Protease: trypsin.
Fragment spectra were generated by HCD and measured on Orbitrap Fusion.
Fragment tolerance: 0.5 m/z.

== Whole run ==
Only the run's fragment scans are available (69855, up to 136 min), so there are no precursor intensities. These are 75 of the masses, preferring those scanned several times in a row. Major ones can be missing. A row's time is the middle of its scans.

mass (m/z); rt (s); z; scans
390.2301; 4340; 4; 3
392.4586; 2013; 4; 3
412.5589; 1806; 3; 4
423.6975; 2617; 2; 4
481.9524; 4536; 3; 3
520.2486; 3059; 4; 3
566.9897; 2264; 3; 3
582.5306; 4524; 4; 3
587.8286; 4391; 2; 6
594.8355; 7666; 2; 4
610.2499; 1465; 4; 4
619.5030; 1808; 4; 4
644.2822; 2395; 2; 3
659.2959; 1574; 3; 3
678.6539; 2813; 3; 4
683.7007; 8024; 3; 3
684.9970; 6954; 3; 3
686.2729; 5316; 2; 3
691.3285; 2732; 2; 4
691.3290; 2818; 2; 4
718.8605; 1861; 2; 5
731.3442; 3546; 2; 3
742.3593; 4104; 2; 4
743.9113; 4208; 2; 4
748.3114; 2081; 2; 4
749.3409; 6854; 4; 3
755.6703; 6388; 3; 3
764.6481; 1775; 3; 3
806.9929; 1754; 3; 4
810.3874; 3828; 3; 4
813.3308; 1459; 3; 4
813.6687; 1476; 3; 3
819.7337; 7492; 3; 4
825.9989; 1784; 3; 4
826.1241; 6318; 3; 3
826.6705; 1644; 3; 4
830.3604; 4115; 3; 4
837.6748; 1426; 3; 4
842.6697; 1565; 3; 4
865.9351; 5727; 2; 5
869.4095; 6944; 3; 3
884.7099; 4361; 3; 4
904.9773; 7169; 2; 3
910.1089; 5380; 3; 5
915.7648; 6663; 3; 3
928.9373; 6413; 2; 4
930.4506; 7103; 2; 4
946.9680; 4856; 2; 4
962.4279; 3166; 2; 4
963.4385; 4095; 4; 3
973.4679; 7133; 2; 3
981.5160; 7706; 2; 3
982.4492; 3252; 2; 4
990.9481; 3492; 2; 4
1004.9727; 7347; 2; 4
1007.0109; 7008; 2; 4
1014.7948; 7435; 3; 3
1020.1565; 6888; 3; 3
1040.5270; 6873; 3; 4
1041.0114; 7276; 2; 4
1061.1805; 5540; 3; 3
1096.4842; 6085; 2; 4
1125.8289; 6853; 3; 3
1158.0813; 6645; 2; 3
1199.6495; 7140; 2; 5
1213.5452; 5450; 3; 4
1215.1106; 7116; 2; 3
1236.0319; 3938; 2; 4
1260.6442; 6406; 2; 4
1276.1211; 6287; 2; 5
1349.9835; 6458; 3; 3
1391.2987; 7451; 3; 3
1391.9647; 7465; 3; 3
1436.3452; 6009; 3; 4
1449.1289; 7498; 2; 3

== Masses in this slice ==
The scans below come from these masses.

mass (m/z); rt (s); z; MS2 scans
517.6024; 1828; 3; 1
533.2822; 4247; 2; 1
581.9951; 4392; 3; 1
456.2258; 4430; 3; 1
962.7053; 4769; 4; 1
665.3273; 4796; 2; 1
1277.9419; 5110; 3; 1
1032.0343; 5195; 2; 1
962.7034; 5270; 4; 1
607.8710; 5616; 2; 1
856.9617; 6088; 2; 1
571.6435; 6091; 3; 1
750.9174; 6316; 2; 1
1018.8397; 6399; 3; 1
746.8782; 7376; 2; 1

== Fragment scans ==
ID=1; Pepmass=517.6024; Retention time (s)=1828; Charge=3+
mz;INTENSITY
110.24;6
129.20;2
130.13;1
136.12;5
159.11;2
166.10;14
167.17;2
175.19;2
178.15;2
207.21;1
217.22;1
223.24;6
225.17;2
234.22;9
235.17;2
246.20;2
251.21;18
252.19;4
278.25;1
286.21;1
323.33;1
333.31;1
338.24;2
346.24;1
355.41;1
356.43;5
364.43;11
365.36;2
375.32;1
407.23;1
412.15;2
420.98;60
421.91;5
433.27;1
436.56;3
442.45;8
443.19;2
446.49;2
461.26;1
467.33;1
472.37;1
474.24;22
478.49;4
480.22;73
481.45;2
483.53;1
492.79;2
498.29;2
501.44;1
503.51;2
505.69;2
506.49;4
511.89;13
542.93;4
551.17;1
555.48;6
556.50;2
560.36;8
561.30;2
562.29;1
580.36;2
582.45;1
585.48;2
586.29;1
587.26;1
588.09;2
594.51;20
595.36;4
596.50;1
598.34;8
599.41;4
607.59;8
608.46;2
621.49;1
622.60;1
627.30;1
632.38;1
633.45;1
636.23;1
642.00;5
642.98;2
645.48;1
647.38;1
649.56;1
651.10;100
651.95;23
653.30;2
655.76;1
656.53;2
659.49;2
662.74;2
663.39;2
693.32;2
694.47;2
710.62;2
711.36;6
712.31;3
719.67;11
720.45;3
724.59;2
Interpreted peaks: 555.48 y5+; 478.49 y8++; 542.93 y9++; 607.59 y10++; 651.10 y11++; 719.67 y12++; 480.22 y12+++; 251.21 b2+; 338.24 b3+; 234.22 b4++; 711.36 b6+; 223.24 a2+; 420.98 y7++ or b7++; 474.24 b12+++ or y12-H2O+++; 511.89 precursor-H2O+++; 110.24 imm. H; 556.50 y5+ 13C; 712.31 b6+ 13C
Candidate: IHSEEDERPIGRL (very high)

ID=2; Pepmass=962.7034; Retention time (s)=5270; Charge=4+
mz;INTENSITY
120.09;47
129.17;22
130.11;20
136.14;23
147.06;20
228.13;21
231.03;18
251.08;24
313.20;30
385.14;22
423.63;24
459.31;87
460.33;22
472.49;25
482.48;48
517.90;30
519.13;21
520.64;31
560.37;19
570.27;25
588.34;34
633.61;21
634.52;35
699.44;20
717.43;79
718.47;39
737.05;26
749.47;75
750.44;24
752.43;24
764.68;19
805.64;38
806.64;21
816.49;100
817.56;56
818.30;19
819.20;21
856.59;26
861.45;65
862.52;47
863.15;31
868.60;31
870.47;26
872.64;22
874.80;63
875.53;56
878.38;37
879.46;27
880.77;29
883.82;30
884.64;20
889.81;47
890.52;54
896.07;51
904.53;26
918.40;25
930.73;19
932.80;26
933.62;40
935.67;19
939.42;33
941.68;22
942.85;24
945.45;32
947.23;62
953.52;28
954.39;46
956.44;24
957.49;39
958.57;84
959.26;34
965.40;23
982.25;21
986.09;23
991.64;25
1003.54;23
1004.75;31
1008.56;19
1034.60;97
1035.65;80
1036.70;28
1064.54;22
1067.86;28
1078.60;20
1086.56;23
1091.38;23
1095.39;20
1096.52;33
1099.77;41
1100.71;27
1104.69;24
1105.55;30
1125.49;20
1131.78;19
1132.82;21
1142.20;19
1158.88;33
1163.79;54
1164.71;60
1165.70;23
Interpreted peaks: 147.06 y1+; 459.31 y4+; 588.34 y5+; 717.43 y6+; 816.49 y7+; 482.48 y8++; 1034.60 y9+; 1104.69 y19++; 737.05 y19+++; 861.45 y22+++; 749.47 b6+; 472.49 b8++; 634.52 b11++; 764.68 b13++; 991.64 b17++; 1099.77 b19++; 896.07 b23+++; 129.17 y1-H2O+; 699.44 y6-H2O+; 958.57 precursor-H2O++++; 120.09 imm. F; 136.14 imm. Y; 460.33 y4+ 13C; 718.47 y6+ 13C; 750.44 b6+ 13C; 817.56 y7+ 13C; 1035.65 y9+ 13C
Candidate: N[Deamidated]GSFWRPPPLNPYLHGM[Oxidation]SEEQETEAFVEEPSKK (high)

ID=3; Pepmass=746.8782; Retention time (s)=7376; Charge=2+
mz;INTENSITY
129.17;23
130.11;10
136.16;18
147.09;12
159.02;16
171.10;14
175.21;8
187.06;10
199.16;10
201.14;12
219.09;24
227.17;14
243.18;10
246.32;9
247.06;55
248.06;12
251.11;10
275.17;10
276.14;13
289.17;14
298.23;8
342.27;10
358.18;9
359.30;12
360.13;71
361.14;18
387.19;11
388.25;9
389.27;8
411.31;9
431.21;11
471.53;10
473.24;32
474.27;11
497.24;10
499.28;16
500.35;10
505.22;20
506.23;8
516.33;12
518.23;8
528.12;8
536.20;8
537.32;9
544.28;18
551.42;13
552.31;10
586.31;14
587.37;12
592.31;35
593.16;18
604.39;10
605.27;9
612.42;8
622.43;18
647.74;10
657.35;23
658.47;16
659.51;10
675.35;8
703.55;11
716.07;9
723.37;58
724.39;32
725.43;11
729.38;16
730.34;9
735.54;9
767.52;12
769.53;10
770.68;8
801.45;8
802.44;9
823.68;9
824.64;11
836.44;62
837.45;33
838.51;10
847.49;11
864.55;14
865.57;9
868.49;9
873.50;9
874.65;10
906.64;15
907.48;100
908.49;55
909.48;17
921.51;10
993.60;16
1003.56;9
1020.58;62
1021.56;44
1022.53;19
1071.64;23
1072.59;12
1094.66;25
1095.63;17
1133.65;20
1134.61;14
Interpreted peaks: 175.21 y1+; 289.17 y2+; 505.22 y4+; 592.31 y5+; 723.37 y6+; 836.44 y7+; 907.48 y8+; 1020.58 y9+; 1133.65 y10+; 247.06 b2+; 360.13 b3+; 473.24 b4+; 586.31 b5+; 657.35 b6+; 1003.56 y9-NH3+; 342.27 b3-H2O+; 219.09 a2+; 361.14 b3+ 13C; 474.27 b4+ 13C; 506.23 y4+ 13C; 593.16 y5+ 13C; 724.39 y6+ 13C; 837.45 y7+ 13C; 908.49 y8+ 13C; 1021.56 y9+ 13C; 1134.61 y10+ 13C
Candidate: DMLLLALMSSENR (very high)

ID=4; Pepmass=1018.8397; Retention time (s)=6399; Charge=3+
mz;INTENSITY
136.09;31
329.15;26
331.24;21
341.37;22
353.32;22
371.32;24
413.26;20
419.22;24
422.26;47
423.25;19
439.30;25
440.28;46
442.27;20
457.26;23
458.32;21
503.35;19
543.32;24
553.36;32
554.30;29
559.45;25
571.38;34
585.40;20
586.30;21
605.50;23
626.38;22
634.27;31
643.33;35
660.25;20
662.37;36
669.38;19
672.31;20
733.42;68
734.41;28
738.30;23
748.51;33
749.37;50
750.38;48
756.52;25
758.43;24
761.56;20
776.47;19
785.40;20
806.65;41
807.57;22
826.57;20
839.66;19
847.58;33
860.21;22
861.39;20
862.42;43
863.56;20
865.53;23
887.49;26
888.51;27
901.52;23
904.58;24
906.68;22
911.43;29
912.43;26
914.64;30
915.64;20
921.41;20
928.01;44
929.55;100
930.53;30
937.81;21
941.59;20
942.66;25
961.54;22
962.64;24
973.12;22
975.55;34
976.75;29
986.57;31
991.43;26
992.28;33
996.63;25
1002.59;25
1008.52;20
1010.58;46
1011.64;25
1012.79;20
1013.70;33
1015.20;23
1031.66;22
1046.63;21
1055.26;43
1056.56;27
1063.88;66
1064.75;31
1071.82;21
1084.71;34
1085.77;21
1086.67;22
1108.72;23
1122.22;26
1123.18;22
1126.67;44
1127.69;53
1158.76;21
Interpreted peaks: 331.24 y3+; 559.45 y5+; 785.40 y7+; 914.64 y8+; 1013.70 y9+; 1127.69 y10+; 986.57 y18++; 1015.20 y19++; 1063.88 y20++; 634.27 b5+; 929.55 b8+; 847.58 b16++; 996.63 y9-NH3+; 911.43 b8-H2O+; 1008.52 b9-H2O+; 733.42 b6+ or b14++; 136.09 imm. Y; 915.64 y8+ 13C; 930.53 b8+ 13C
Candidate: M[Oxidation]ADHYVPVPGGPNNNNYANVELILDIAK (low); else MADH[Oxidation]YVPVPGGPNNNNYANVELILDIAK (very low)
These differ only in where the modification sits.

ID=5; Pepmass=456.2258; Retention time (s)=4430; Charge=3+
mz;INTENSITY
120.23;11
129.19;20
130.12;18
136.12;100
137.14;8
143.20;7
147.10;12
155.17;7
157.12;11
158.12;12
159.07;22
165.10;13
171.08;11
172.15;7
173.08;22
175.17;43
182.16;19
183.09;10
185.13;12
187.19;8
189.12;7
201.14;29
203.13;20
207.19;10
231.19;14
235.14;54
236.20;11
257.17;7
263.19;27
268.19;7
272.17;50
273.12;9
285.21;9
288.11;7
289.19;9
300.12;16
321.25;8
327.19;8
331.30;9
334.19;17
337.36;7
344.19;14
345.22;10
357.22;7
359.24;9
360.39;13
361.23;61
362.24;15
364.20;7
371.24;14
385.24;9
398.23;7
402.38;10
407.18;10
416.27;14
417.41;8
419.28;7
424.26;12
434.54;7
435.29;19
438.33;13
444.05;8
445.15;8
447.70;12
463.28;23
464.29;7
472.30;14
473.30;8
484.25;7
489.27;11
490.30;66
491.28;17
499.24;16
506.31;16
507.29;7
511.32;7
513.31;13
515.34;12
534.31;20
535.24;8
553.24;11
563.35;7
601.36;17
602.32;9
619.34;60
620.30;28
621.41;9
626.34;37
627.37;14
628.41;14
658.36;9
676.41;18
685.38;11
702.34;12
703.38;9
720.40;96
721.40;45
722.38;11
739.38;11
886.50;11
Interpreted peaks: 175.17 y1+; 361.23 y2+; 490.30 y3+; 619.34 y4+; 720.40 y5+; 263.19 b2+; 334.19 b3+; 463.28 b4+; 534.31 b5+; 157.12 y1-H2O+; 158.12 y1-NH3+; 344.19 y2-NH3+; 472.30 y3-H2O+; 601.36 y4-H2O+; 235.14 a2+; 435.29 a4+; 136.12 imm. Y; 159.07 imm. W; 362.24 y2+ 13C; 464.29 b4+ 13C; 491.28 y3+ 13C; 535.24 b5+ 13C; 620.30 y4+ 13C; 721.40 y5+ 13C
Candidate: YVAEAITEEWR (very high)

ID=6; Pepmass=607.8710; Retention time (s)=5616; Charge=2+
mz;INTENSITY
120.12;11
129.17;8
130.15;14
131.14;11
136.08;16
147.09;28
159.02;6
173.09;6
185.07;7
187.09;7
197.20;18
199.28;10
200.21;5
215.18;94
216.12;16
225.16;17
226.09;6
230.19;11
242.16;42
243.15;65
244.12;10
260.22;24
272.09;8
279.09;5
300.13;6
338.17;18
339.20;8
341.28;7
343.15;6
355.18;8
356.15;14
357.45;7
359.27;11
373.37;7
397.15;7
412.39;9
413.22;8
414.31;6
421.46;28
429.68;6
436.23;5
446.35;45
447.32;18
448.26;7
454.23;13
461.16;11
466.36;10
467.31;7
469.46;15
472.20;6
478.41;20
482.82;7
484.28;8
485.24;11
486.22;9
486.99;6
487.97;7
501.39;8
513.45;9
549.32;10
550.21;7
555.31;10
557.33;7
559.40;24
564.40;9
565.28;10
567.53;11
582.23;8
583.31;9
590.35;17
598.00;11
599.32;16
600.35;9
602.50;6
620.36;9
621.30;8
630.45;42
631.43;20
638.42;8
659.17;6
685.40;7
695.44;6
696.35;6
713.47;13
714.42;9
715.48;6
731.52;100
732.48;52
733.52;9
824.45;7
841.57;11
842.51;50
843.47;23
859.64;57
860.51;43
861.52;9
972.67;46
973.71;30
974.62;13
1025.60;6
Interpreted peaks: 147.09 y1+; 260.22 y2+; 359.27 y3+; 446.35 y4+; 559.40 y5+; 630.45 y6+; 731.52 y7+; 859.64 y8+; 972.67 y9+; 243.15 b2+; 356.15 b3+; 484.28 b4+; 129.17 y1-H2O+; 130.15 y1-NH3+; 242.16 y2-H2O+; 341.28 y3-H2O+; 713.47 y7-H2O+; 841.57 y8-H2O+; 842.51 y8-NH3+; 225.16 b2-H2O+; 338.17 b3-H2O+; 466.36 b4-H2O+; 638.42 b6-H2O+; 215.18 a2+; 557.33 a5+; 447.32 y4+ 13C; 631.43 y6+ 13C; 732.48 y7+ 13C; 843.47 y8-NH3+ 13C; 973.71 y9+ 13C
Candidate: ELLQTAISVLK (very high)

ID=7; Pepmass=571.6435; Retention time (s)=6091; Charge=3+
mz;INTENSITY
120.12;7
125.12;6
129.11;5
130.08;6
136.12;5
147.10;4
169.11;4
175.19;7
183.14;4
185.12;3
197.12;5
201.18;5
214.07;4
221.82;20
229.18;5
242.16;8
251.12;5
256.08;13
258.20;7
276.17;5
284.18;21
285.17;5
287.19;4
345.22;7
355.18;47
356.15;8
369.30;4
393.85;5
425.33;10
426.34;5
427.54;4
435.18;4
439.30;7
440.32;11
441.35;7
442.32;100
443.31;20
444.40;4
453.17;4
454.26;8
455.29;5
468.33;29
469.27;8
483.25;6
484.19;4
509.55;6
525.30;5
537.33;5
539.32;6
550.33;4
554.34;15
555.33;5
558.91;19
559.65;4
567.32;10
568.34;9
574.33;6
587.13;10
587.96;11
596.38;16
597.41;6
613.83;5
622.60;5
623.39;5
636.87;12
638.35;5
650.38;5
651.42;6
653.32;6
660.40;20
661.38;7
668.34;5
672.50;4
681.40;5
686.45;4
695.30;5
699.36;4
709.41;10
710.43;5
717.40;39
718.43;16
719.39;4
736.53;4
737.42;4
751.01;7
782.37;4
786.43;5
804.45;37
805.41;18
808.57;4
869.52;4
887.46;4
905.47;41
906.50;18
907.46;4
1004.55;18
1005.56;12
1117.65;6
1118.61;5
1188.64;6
Interpreted peaks: 175.19 y1+; 345.22 y3+; 442.32 y4+; 221.82 y4++; 660.40 y6+; 717.40 y7+; 804.45 y8+; 905.47 y9+; 1004.55 y10+; 1117.65 y11+; 1188.64 y12+; 736.53 y14++; 129.11 b2+; 242.16 b3+; 525.30 b5+; 596.38 b6+; 709.41 b7+; 355.18 b7++; 808.57 b8+; 229.18 y2-NH3+; 425.33 y4-NH3+; 699.36 y7-H2O+; 443.31 y4+ 13C; 597.41 b6+ 13C; 661.38 y6+ 13C; 710.43 b7+ 13C; 718.43 y7+ 13C; 805.41 y8+ 13C; 906.50 y9+ 13C; 1005.56 y10+ 13C; 1118.61 y11+ 13C
Candidate: AGIPWAIVTSGSMPVAR (very high)

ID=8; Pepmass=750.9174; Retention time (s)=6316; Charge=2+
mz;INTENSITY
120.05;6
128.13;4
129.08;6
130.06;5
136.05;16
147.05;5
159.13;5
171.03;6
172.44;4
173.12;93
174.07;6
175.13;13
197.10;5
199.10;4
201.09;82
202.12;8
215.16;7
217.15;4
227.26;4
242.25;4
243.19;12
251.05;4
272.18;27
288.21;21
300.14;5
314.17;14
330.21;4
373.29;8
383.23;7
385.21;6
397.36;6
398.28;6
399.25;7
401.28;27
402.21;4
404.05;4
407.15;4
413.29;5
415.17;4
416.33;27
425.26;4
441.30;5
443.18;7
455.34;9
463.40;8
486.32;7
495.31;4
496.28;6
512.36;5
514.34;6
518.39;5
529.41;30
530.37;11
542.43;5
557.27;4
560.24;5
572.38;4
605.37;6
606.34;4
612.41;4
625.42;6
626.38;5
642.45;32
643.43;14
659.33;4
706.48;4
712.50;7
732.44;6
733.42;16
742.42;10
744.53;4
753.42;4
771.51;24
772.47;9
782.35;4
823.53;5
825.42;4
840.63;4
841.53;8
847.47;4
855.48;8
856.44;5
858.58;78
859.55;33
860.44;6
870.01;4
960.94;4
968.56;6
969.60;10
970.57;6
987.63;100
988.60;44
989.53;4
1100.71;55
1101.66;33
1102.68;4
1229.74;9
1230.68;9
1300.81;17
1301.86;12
Interpreted peaks: 175.13 y1+; 288.21 y2+; 416.33 y3+; 529.41 y4+; 642.45 y5+; 771.51 y6+; 858.58 y7+; 987.63 y8+; 1100.71 y9+; 1229.74 y10+; 1300.81 y11+; 201.09 b2+; 272.18 b3+; 401.28 b4+; 514.34 b5+; 643.43 b6+; 398.28 y3-H2O+; 512.36 y4-NH3+; 840.63 y7-H2O+; 969.60 y8-H2O+; 383.23 b4-H2O+; 496.28 b5-H2O+; 712.50 b7-H2O+; 173.12 a2+; 373.29 a4+; 486.32 a5+; 841.53 y7-NH3+ or b8-H2O+; 402.21 b4+ 13C; 530.37 y4+ 13C; 772.47 y6+ 13C; 988.60 y8+ 13C; 1101.66 y9+ 13C; 1230.68 y10+ 13C; 1301.86 y11+ 13C
Candidate: TVAELESEILQLR (very high)

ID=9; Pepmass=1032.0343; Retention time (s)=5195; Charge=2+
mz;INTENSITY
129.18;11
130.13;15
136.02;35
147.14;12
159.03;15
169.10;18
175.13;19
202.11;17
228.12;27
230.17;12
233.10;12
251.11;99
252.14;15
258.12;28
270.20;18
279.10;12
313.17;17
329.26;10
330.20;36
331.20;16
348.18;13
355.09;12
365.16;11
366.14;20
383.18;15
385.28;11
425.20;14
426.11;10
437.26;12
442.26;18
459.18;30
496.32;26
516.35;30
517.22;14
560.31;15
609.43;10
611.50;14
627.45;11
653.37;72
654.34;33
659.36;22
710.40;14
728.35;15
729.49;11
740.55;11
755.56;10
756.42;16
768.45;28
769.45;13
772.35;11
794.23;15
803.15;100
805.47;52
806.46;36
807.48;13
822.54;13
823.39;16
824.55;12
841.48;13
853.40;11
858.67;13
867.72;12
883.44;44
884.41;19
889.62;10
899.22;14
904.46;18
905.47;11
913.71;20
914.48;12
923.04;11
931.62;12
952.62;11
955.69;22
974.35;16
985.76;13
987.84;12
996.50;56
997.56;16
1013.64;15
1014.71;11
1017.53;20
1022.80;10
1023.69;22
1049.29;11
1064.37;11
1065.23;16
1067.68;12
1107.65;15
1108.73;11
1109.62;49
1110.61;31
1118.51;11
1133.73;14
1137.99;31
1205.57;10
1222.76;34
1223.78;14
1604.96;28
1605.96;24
Interpreted peaks: 175.13 y1+; 516.35 y4+; 653.37 y5+; 768.45 y6+; 883.44 y7+; 996.50 y8+; 1109.62 y9+; 1222.76 y10+; 1604.96 y14+; 803.15 y14++; 867.72 y15++; 931.62 y16++; 202.11 b2+; 330.20 b3+; 459.18 b4+; 627.45 b6+; 728.35 b7+; 841.48 b8+; 1067.68 b10+; 270.20 y2-H2O+; 313.17 b3-NH3+; 442.26 b4-NH3+; 823.39 b8-H2O+; 654.34 y5+ 13C; 769.45 y6+ 13C; 884.41 y7+ 13C; 997.56 y8+ 13C; 1110.61 y9+ 13C; 1223.78 y10+ 13C; 1605.96 y14+ 13C
Candidate: SNQEPATILLIDDHPMLR (very high)

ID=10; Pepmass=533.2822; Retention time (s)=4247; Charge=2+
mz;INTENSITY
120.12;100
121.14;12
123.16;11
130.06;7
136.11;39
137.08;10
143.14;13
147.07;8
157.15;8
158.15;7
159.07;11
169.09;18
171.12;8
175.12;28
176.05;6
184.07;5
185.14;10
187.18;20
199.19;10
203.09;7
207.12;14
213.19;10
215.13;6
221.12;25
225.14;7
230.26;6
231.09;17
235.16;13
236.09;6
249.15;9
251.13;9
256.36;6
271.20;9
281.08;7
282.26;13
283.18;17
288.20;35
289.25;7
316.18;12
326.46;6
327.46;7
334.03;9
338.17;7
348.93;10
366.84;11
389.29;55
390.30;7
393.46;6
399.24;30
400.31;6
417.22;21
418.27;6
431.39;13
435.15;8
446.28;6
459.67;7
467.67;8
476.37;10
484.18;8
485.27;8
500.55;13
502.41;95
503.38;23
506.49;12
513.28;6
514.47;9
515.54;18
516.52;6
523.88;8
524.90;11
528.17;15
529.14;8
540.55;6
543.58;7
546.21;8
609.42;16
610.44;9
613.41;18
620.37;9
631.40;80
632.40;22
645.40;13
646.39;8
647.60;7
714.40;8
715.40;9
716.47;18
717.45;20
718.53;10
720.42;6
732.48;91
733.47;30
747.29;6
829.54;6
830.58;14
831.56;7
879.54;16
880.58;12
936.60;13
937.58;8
Interpreted peaks: 175.12 y1+; 288.20 y2+; 389.29 y3+; 502.41 y4+; 631.40 y5+; 732.48 y6+; 366.84 y6++; 879.54 y7+; 936.60 y8+; 187.18 b2+; 334.03 b3+; 435.15 b4+; 157.15 y1-H2O+; 271.20 y2-NH3+; 613.41 y5-H2O+; 714.40 y6-H2O+; 715.40 y6-NH3+; 169.09 b2-H2O+; 316.18 b3-H2O+; 417.22 b4-H2O+; 546.21 b5-H2O+; 159.07 a2+; 120.12 imm. F; 390.30 y3+ 13C; 418.27 b4-H2O+ 13C; 503.38 y4+ 13C; 632.40 y5+ 13C; 733.47 y6+ 13C; 880.58 y7+ 13C; 937.58 y8+ 13C
Candidate: EGFTELTLR (very high)

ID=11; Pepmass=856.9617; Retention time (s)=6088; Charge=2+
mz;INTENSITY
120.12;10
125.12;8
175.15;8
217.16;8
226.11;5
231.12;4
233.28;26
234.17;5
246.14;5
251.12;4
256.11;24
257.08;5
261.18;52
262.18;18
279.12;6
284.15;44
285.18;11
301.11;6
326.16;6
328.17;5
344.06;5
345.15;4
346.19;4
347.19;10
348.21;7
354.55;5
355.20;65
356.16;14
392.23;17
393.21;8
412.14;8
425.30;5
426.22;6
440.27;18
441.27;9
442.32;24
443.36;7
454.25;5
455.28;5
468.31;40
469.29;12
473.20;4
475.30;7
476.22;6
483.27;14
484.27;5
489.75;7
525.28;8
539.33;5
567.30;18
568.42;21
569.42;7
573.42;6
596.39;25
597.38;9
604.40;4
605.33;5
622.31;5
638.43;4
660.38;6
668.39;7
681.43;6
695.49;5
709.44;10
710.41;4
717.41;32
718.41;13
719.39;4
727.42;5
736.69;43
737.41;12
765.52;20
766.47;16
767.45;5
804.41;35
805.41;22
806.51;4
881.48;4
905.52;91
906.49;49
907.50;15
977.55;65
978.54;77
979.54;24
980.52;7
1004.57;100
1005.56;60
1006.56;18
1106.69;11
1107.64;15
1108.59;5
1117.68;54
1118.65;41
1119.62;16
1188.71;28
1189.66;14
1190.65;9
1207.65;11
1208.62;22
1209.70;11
Same neutral mass as scan 7, in a different charge state and at about the same time. Recurring here: that scan's y6+, y7+, y8+, y9+, y10+, y11+, y12+ and y14++.
Interpreted peaks: 175.15 y1+; 246.14 y2+; 442.32 y4+; 573.42 y5+; 660.38 y6+; 717.41 y7+; 804.41 y8+; 905.52 y9+; 1004.57 y10+; 1117.68 y11+; 1188.71 y12+; 736.69 y14++; 525.28 b5+; 596.39 b6+; 709.44 b7+; 328.17 y3-NH3+; 425.30 y4-NH3+; 978.54 b10-H2O+; 568.42 a6+; 681.43 a7+; 443.36 y4+ 13C; 597.38 b6+ 13C; 710.41 b7+ 13C; 718.41 y7+ 13C; 805.41 y8+ 13C; 906.49 y9+ 13C; 979.54 b10-H2O+ 13C; 1005.56 y10+ 13C; 1118.65 y11+ 13C; 1189.66 y12+ 13C
Candidate: AGIPWAIVTSGSMPVAR (very high)

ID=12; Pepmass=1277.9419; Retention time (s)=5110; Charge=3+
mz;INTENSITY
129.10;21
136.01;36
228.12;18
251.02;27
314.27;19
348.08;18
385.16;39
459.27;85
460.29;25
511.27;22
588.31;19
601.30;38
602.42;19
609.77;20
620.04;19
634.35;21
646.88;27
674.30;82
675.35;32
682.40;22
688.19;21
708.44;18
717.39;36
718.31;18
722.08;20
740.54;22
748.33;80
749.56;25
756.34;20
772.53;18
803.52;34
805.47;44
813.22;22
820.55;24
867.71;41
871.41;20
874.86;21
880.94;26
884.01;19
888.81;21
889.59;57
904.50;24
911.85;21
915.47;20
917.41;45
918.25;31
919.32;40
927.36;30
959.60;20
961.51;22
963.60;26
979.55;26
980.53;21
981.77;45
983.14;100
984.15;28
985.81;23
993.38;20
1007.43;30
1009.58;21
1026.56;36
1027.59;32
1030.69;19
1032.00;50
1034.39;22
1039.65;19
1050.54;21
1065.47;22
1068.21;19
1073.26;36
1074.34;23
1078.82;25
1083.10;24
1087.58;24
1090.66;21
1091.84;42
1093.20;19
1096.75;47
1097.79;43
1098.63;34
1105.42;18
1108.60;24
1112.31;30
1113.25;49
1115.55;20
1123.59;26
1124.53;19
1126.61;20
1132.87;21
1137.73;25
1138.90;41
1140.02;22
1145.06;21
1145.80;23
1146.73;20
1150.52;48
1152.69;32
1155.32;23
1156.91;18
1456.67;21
Interpreted peaks: 459.27 y4+; 588.31 y5+; 717.39 y6+; 963.60 y8+; 1034.39 y9+; 1096.75 y19++; 748.33 b6+; 1039.65 b9+; 1152.69 b10+; 682.40 b12++; 820.55 b14++; 917.41 b16++; 983.14 b17++; 1026.56 b18++; 129.10 y1-H2O+; 136.01 imm. Y; 460.29 y4+ 13C; 718.31 y6+ 13C
Candidate: NGSFWRPPPLNPYLHGMSEEQETEAFVEEPSKK selected as M+1 (high)

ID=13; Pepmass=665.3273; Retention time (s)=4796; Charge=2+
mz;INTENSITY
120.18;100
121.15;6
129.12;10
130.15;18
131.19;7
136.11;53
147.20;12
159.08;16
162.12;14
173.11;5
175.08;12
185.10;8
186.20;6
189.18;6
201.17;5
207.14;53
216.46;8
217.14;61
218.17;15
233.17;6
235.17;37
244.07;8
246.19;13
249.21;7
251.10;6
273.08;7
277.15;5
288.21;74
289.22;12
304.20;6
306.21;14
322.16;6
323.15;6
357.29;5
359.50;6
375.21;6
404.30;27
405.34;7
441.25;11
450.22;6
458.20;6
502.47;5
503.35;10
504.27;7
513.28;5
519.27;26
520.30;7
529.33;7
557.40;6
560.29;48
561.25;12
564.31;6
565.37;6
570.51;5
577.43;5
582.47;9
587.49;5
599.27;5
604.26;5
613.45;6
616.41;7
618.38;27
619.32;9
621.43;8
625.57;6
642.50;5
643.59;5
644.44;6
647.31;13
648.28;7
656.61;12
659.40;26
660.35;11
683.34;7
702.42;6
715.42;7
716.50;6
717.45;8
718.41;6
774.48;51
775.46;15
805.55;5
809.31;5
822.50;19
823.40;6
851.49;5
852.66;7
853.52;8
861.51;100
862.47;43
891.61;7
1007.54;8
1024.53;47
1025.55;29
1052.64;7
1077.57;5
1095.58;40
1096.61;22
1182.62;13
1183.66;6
Interpreted peaks: 147.20 y1+; 218.17 y2+; 404.30 y3+; 519.27 y4+; 618.38 y5+; 717.45 y6+; 774.48 y7+; 861.51 y8+; 1024.53 y9+; 1095.58 y10+; 1182.62 y11+; 235.17 b2+; 306.21 b3+; 613.45 b6+; 129.12 y1-H2O+; 130.15 y1-NH3+; 201.17 y2-NH3+; 1007.54 y9-NH3+; 1077.57 y10-H2O+; 217.14 b2-H2O+; 288.21 b3-H2O+; 207.14 a2+; 441.25 a4+; 656.61 precursor-H2O++; 136.11 imm. Y; 159.08 imm. W; 405.34 y3+ 13C; 520.30 y4+ 13C; 619.32 y5+ 13C; 775.46 y7+ 13C; 862.47 y8+ 13C; 1025.55 y9+ 13C; 1096.61 y10+ 13C
Candidate: FSAYSGVVDWAK (very high)

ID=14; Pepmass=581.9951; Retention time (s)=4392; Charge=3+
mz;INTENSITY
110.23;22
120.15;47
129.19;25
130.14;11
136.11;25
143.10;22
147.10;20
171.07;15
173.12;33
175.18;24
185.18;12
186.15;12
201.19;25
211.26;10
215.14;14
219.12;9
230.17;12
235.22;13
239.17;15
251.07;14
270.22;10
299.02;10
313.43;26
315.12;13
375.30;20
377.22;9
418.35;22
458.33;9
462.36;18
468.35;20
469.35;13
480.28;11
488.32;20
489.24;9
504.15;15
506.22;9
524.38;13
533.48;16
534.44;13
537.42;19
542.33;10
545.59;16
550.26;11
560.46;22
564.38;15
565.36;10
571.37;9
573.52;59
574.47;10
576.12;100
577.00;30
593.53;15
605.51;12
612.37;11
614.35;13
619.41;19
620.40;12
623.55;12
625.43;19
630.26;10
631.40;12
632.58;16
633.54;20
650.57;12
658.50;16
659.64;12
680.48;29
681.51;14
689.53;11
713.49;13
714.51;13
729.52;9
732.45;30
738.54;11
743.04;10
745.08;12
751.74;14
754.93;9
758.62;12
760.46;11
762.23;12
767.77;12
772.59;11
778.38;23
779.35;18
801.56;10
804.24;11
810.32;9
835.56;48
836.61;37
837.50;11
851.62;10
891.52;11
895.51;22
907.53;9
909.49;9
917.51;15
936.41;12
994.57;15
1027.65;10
Interpreted peaks: 175.18 y1+; 375.30 y3+; 488.32 y4+; 625.43 y5+; 738.54 y6+; 835.56 y7+; 418.35 y7++; 689.53 y12++; 804.24 y14++; 239.17 b2+; 120.15 b2++; 480.28 b4+; 778.38 b7+; 909.49 b8+; 560.46 b10++; 270.22 y2-H2O+; 489.24 y4+ 13C
Candidate: HTQLLGQMPLHISLR (very high)

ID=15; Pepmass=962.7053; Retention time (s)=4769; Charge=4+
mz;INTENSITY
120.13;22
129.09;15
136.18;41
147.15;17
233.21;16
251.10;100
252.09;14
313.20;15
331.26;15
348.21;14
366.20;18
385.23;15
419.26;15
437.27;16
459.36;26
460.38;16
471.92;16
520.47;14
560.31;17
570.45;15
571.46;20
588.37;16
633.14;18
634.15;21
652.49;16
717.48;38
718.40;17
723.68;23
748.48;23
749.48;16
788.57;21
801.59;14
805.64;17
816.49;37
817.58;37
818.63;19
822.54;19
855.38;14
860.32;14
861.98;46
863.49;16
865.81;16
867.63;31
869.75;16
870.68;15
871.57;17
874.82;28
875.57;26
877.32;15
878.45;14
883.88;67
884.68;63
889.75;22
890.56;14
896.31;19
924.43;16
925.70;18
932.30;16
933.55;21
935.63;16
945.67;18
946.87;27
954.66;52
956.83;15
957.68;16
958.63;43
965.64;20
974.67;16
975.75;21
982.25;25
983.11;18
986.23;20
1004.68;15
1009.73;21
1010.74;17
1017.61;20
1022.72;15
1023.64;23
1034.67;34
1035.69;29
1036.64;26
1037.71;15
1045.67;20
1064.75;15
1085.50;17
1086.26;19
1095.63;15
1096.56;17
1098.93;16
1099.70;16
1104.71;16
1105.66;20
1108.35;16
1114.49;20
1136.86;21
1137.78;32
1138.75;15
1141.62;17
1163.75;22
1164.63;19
Same precursor as scan 2, but 8 min earlier. Recurring here: that scan's y1+, y4+, y5+, y6+, y7+, y9+ and y19++.
Interpreted peaks: 147.15 y1+; 459.36 y4+; 588.37 y5+; 717.48 y6+; 816.49 y7+; 1034.67 y9+; 1163.75 y10+; 1104.71 y19++; 889.75 b15++; 958.63 precursor-H2O++++; 120.13 imm. F; 136.18 imm. Y; 718.40 y6+ 13C; 1164.63 y10+ 13C
Candidate: N[Deamidated]GSFWRPPPLNPYLHGM[Oxidation]SEEQETEAFVEEPSKK (moderate); else NGSFWRPPPLN[Deamidated]PYLHGM[Oxidation]SEEQETEAFVEEPSKK (very low); else NGSFWRPPPLNPYLHGM[Oxidation]SEEQETEAFVEEPSKK selected as M+1 (very low)

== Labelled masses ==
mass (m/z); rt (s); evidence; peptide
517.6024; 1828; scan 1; IHSEEDERPIGRL
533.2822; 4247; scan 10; EGFTELTLR
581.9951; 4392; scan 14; HTQLLGQMPLHISLR
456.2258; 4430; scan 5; YVAEAITEEWR
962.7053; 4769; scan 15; N[Deamidated]GSFWRPPPLNPYLHGM[Oxidation]SEEQETEAFVEEPSKK (modification uncertain)
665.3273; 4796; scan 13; FSAYSGVVDWAK
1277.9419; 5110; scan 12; NGSFWRPPPLNPYLHGMSEEQETEAFVEEPSKK selected as M+1
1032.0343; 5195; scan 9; SNQEPATILLIDDHPMLR
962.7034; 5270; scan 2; N[Deamidated]GSFWRPPPLNPYLHGM[Oxidation]SEEQETEAFVEEPSKK
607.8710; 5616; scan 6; ELLQTAISVLK
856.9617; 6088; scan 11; AGIPWAIVTSGSMPVAR
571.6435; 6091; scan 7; AGIPWAIVTSGSMPVAR
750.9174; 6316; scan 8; TVAELESEILQLR
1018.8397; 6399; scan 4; M[Oxidation]ADHYVPVPGGPNNNNYANVELILDIAK (uncertain)
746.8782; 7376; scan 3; DMLLLALMSSENR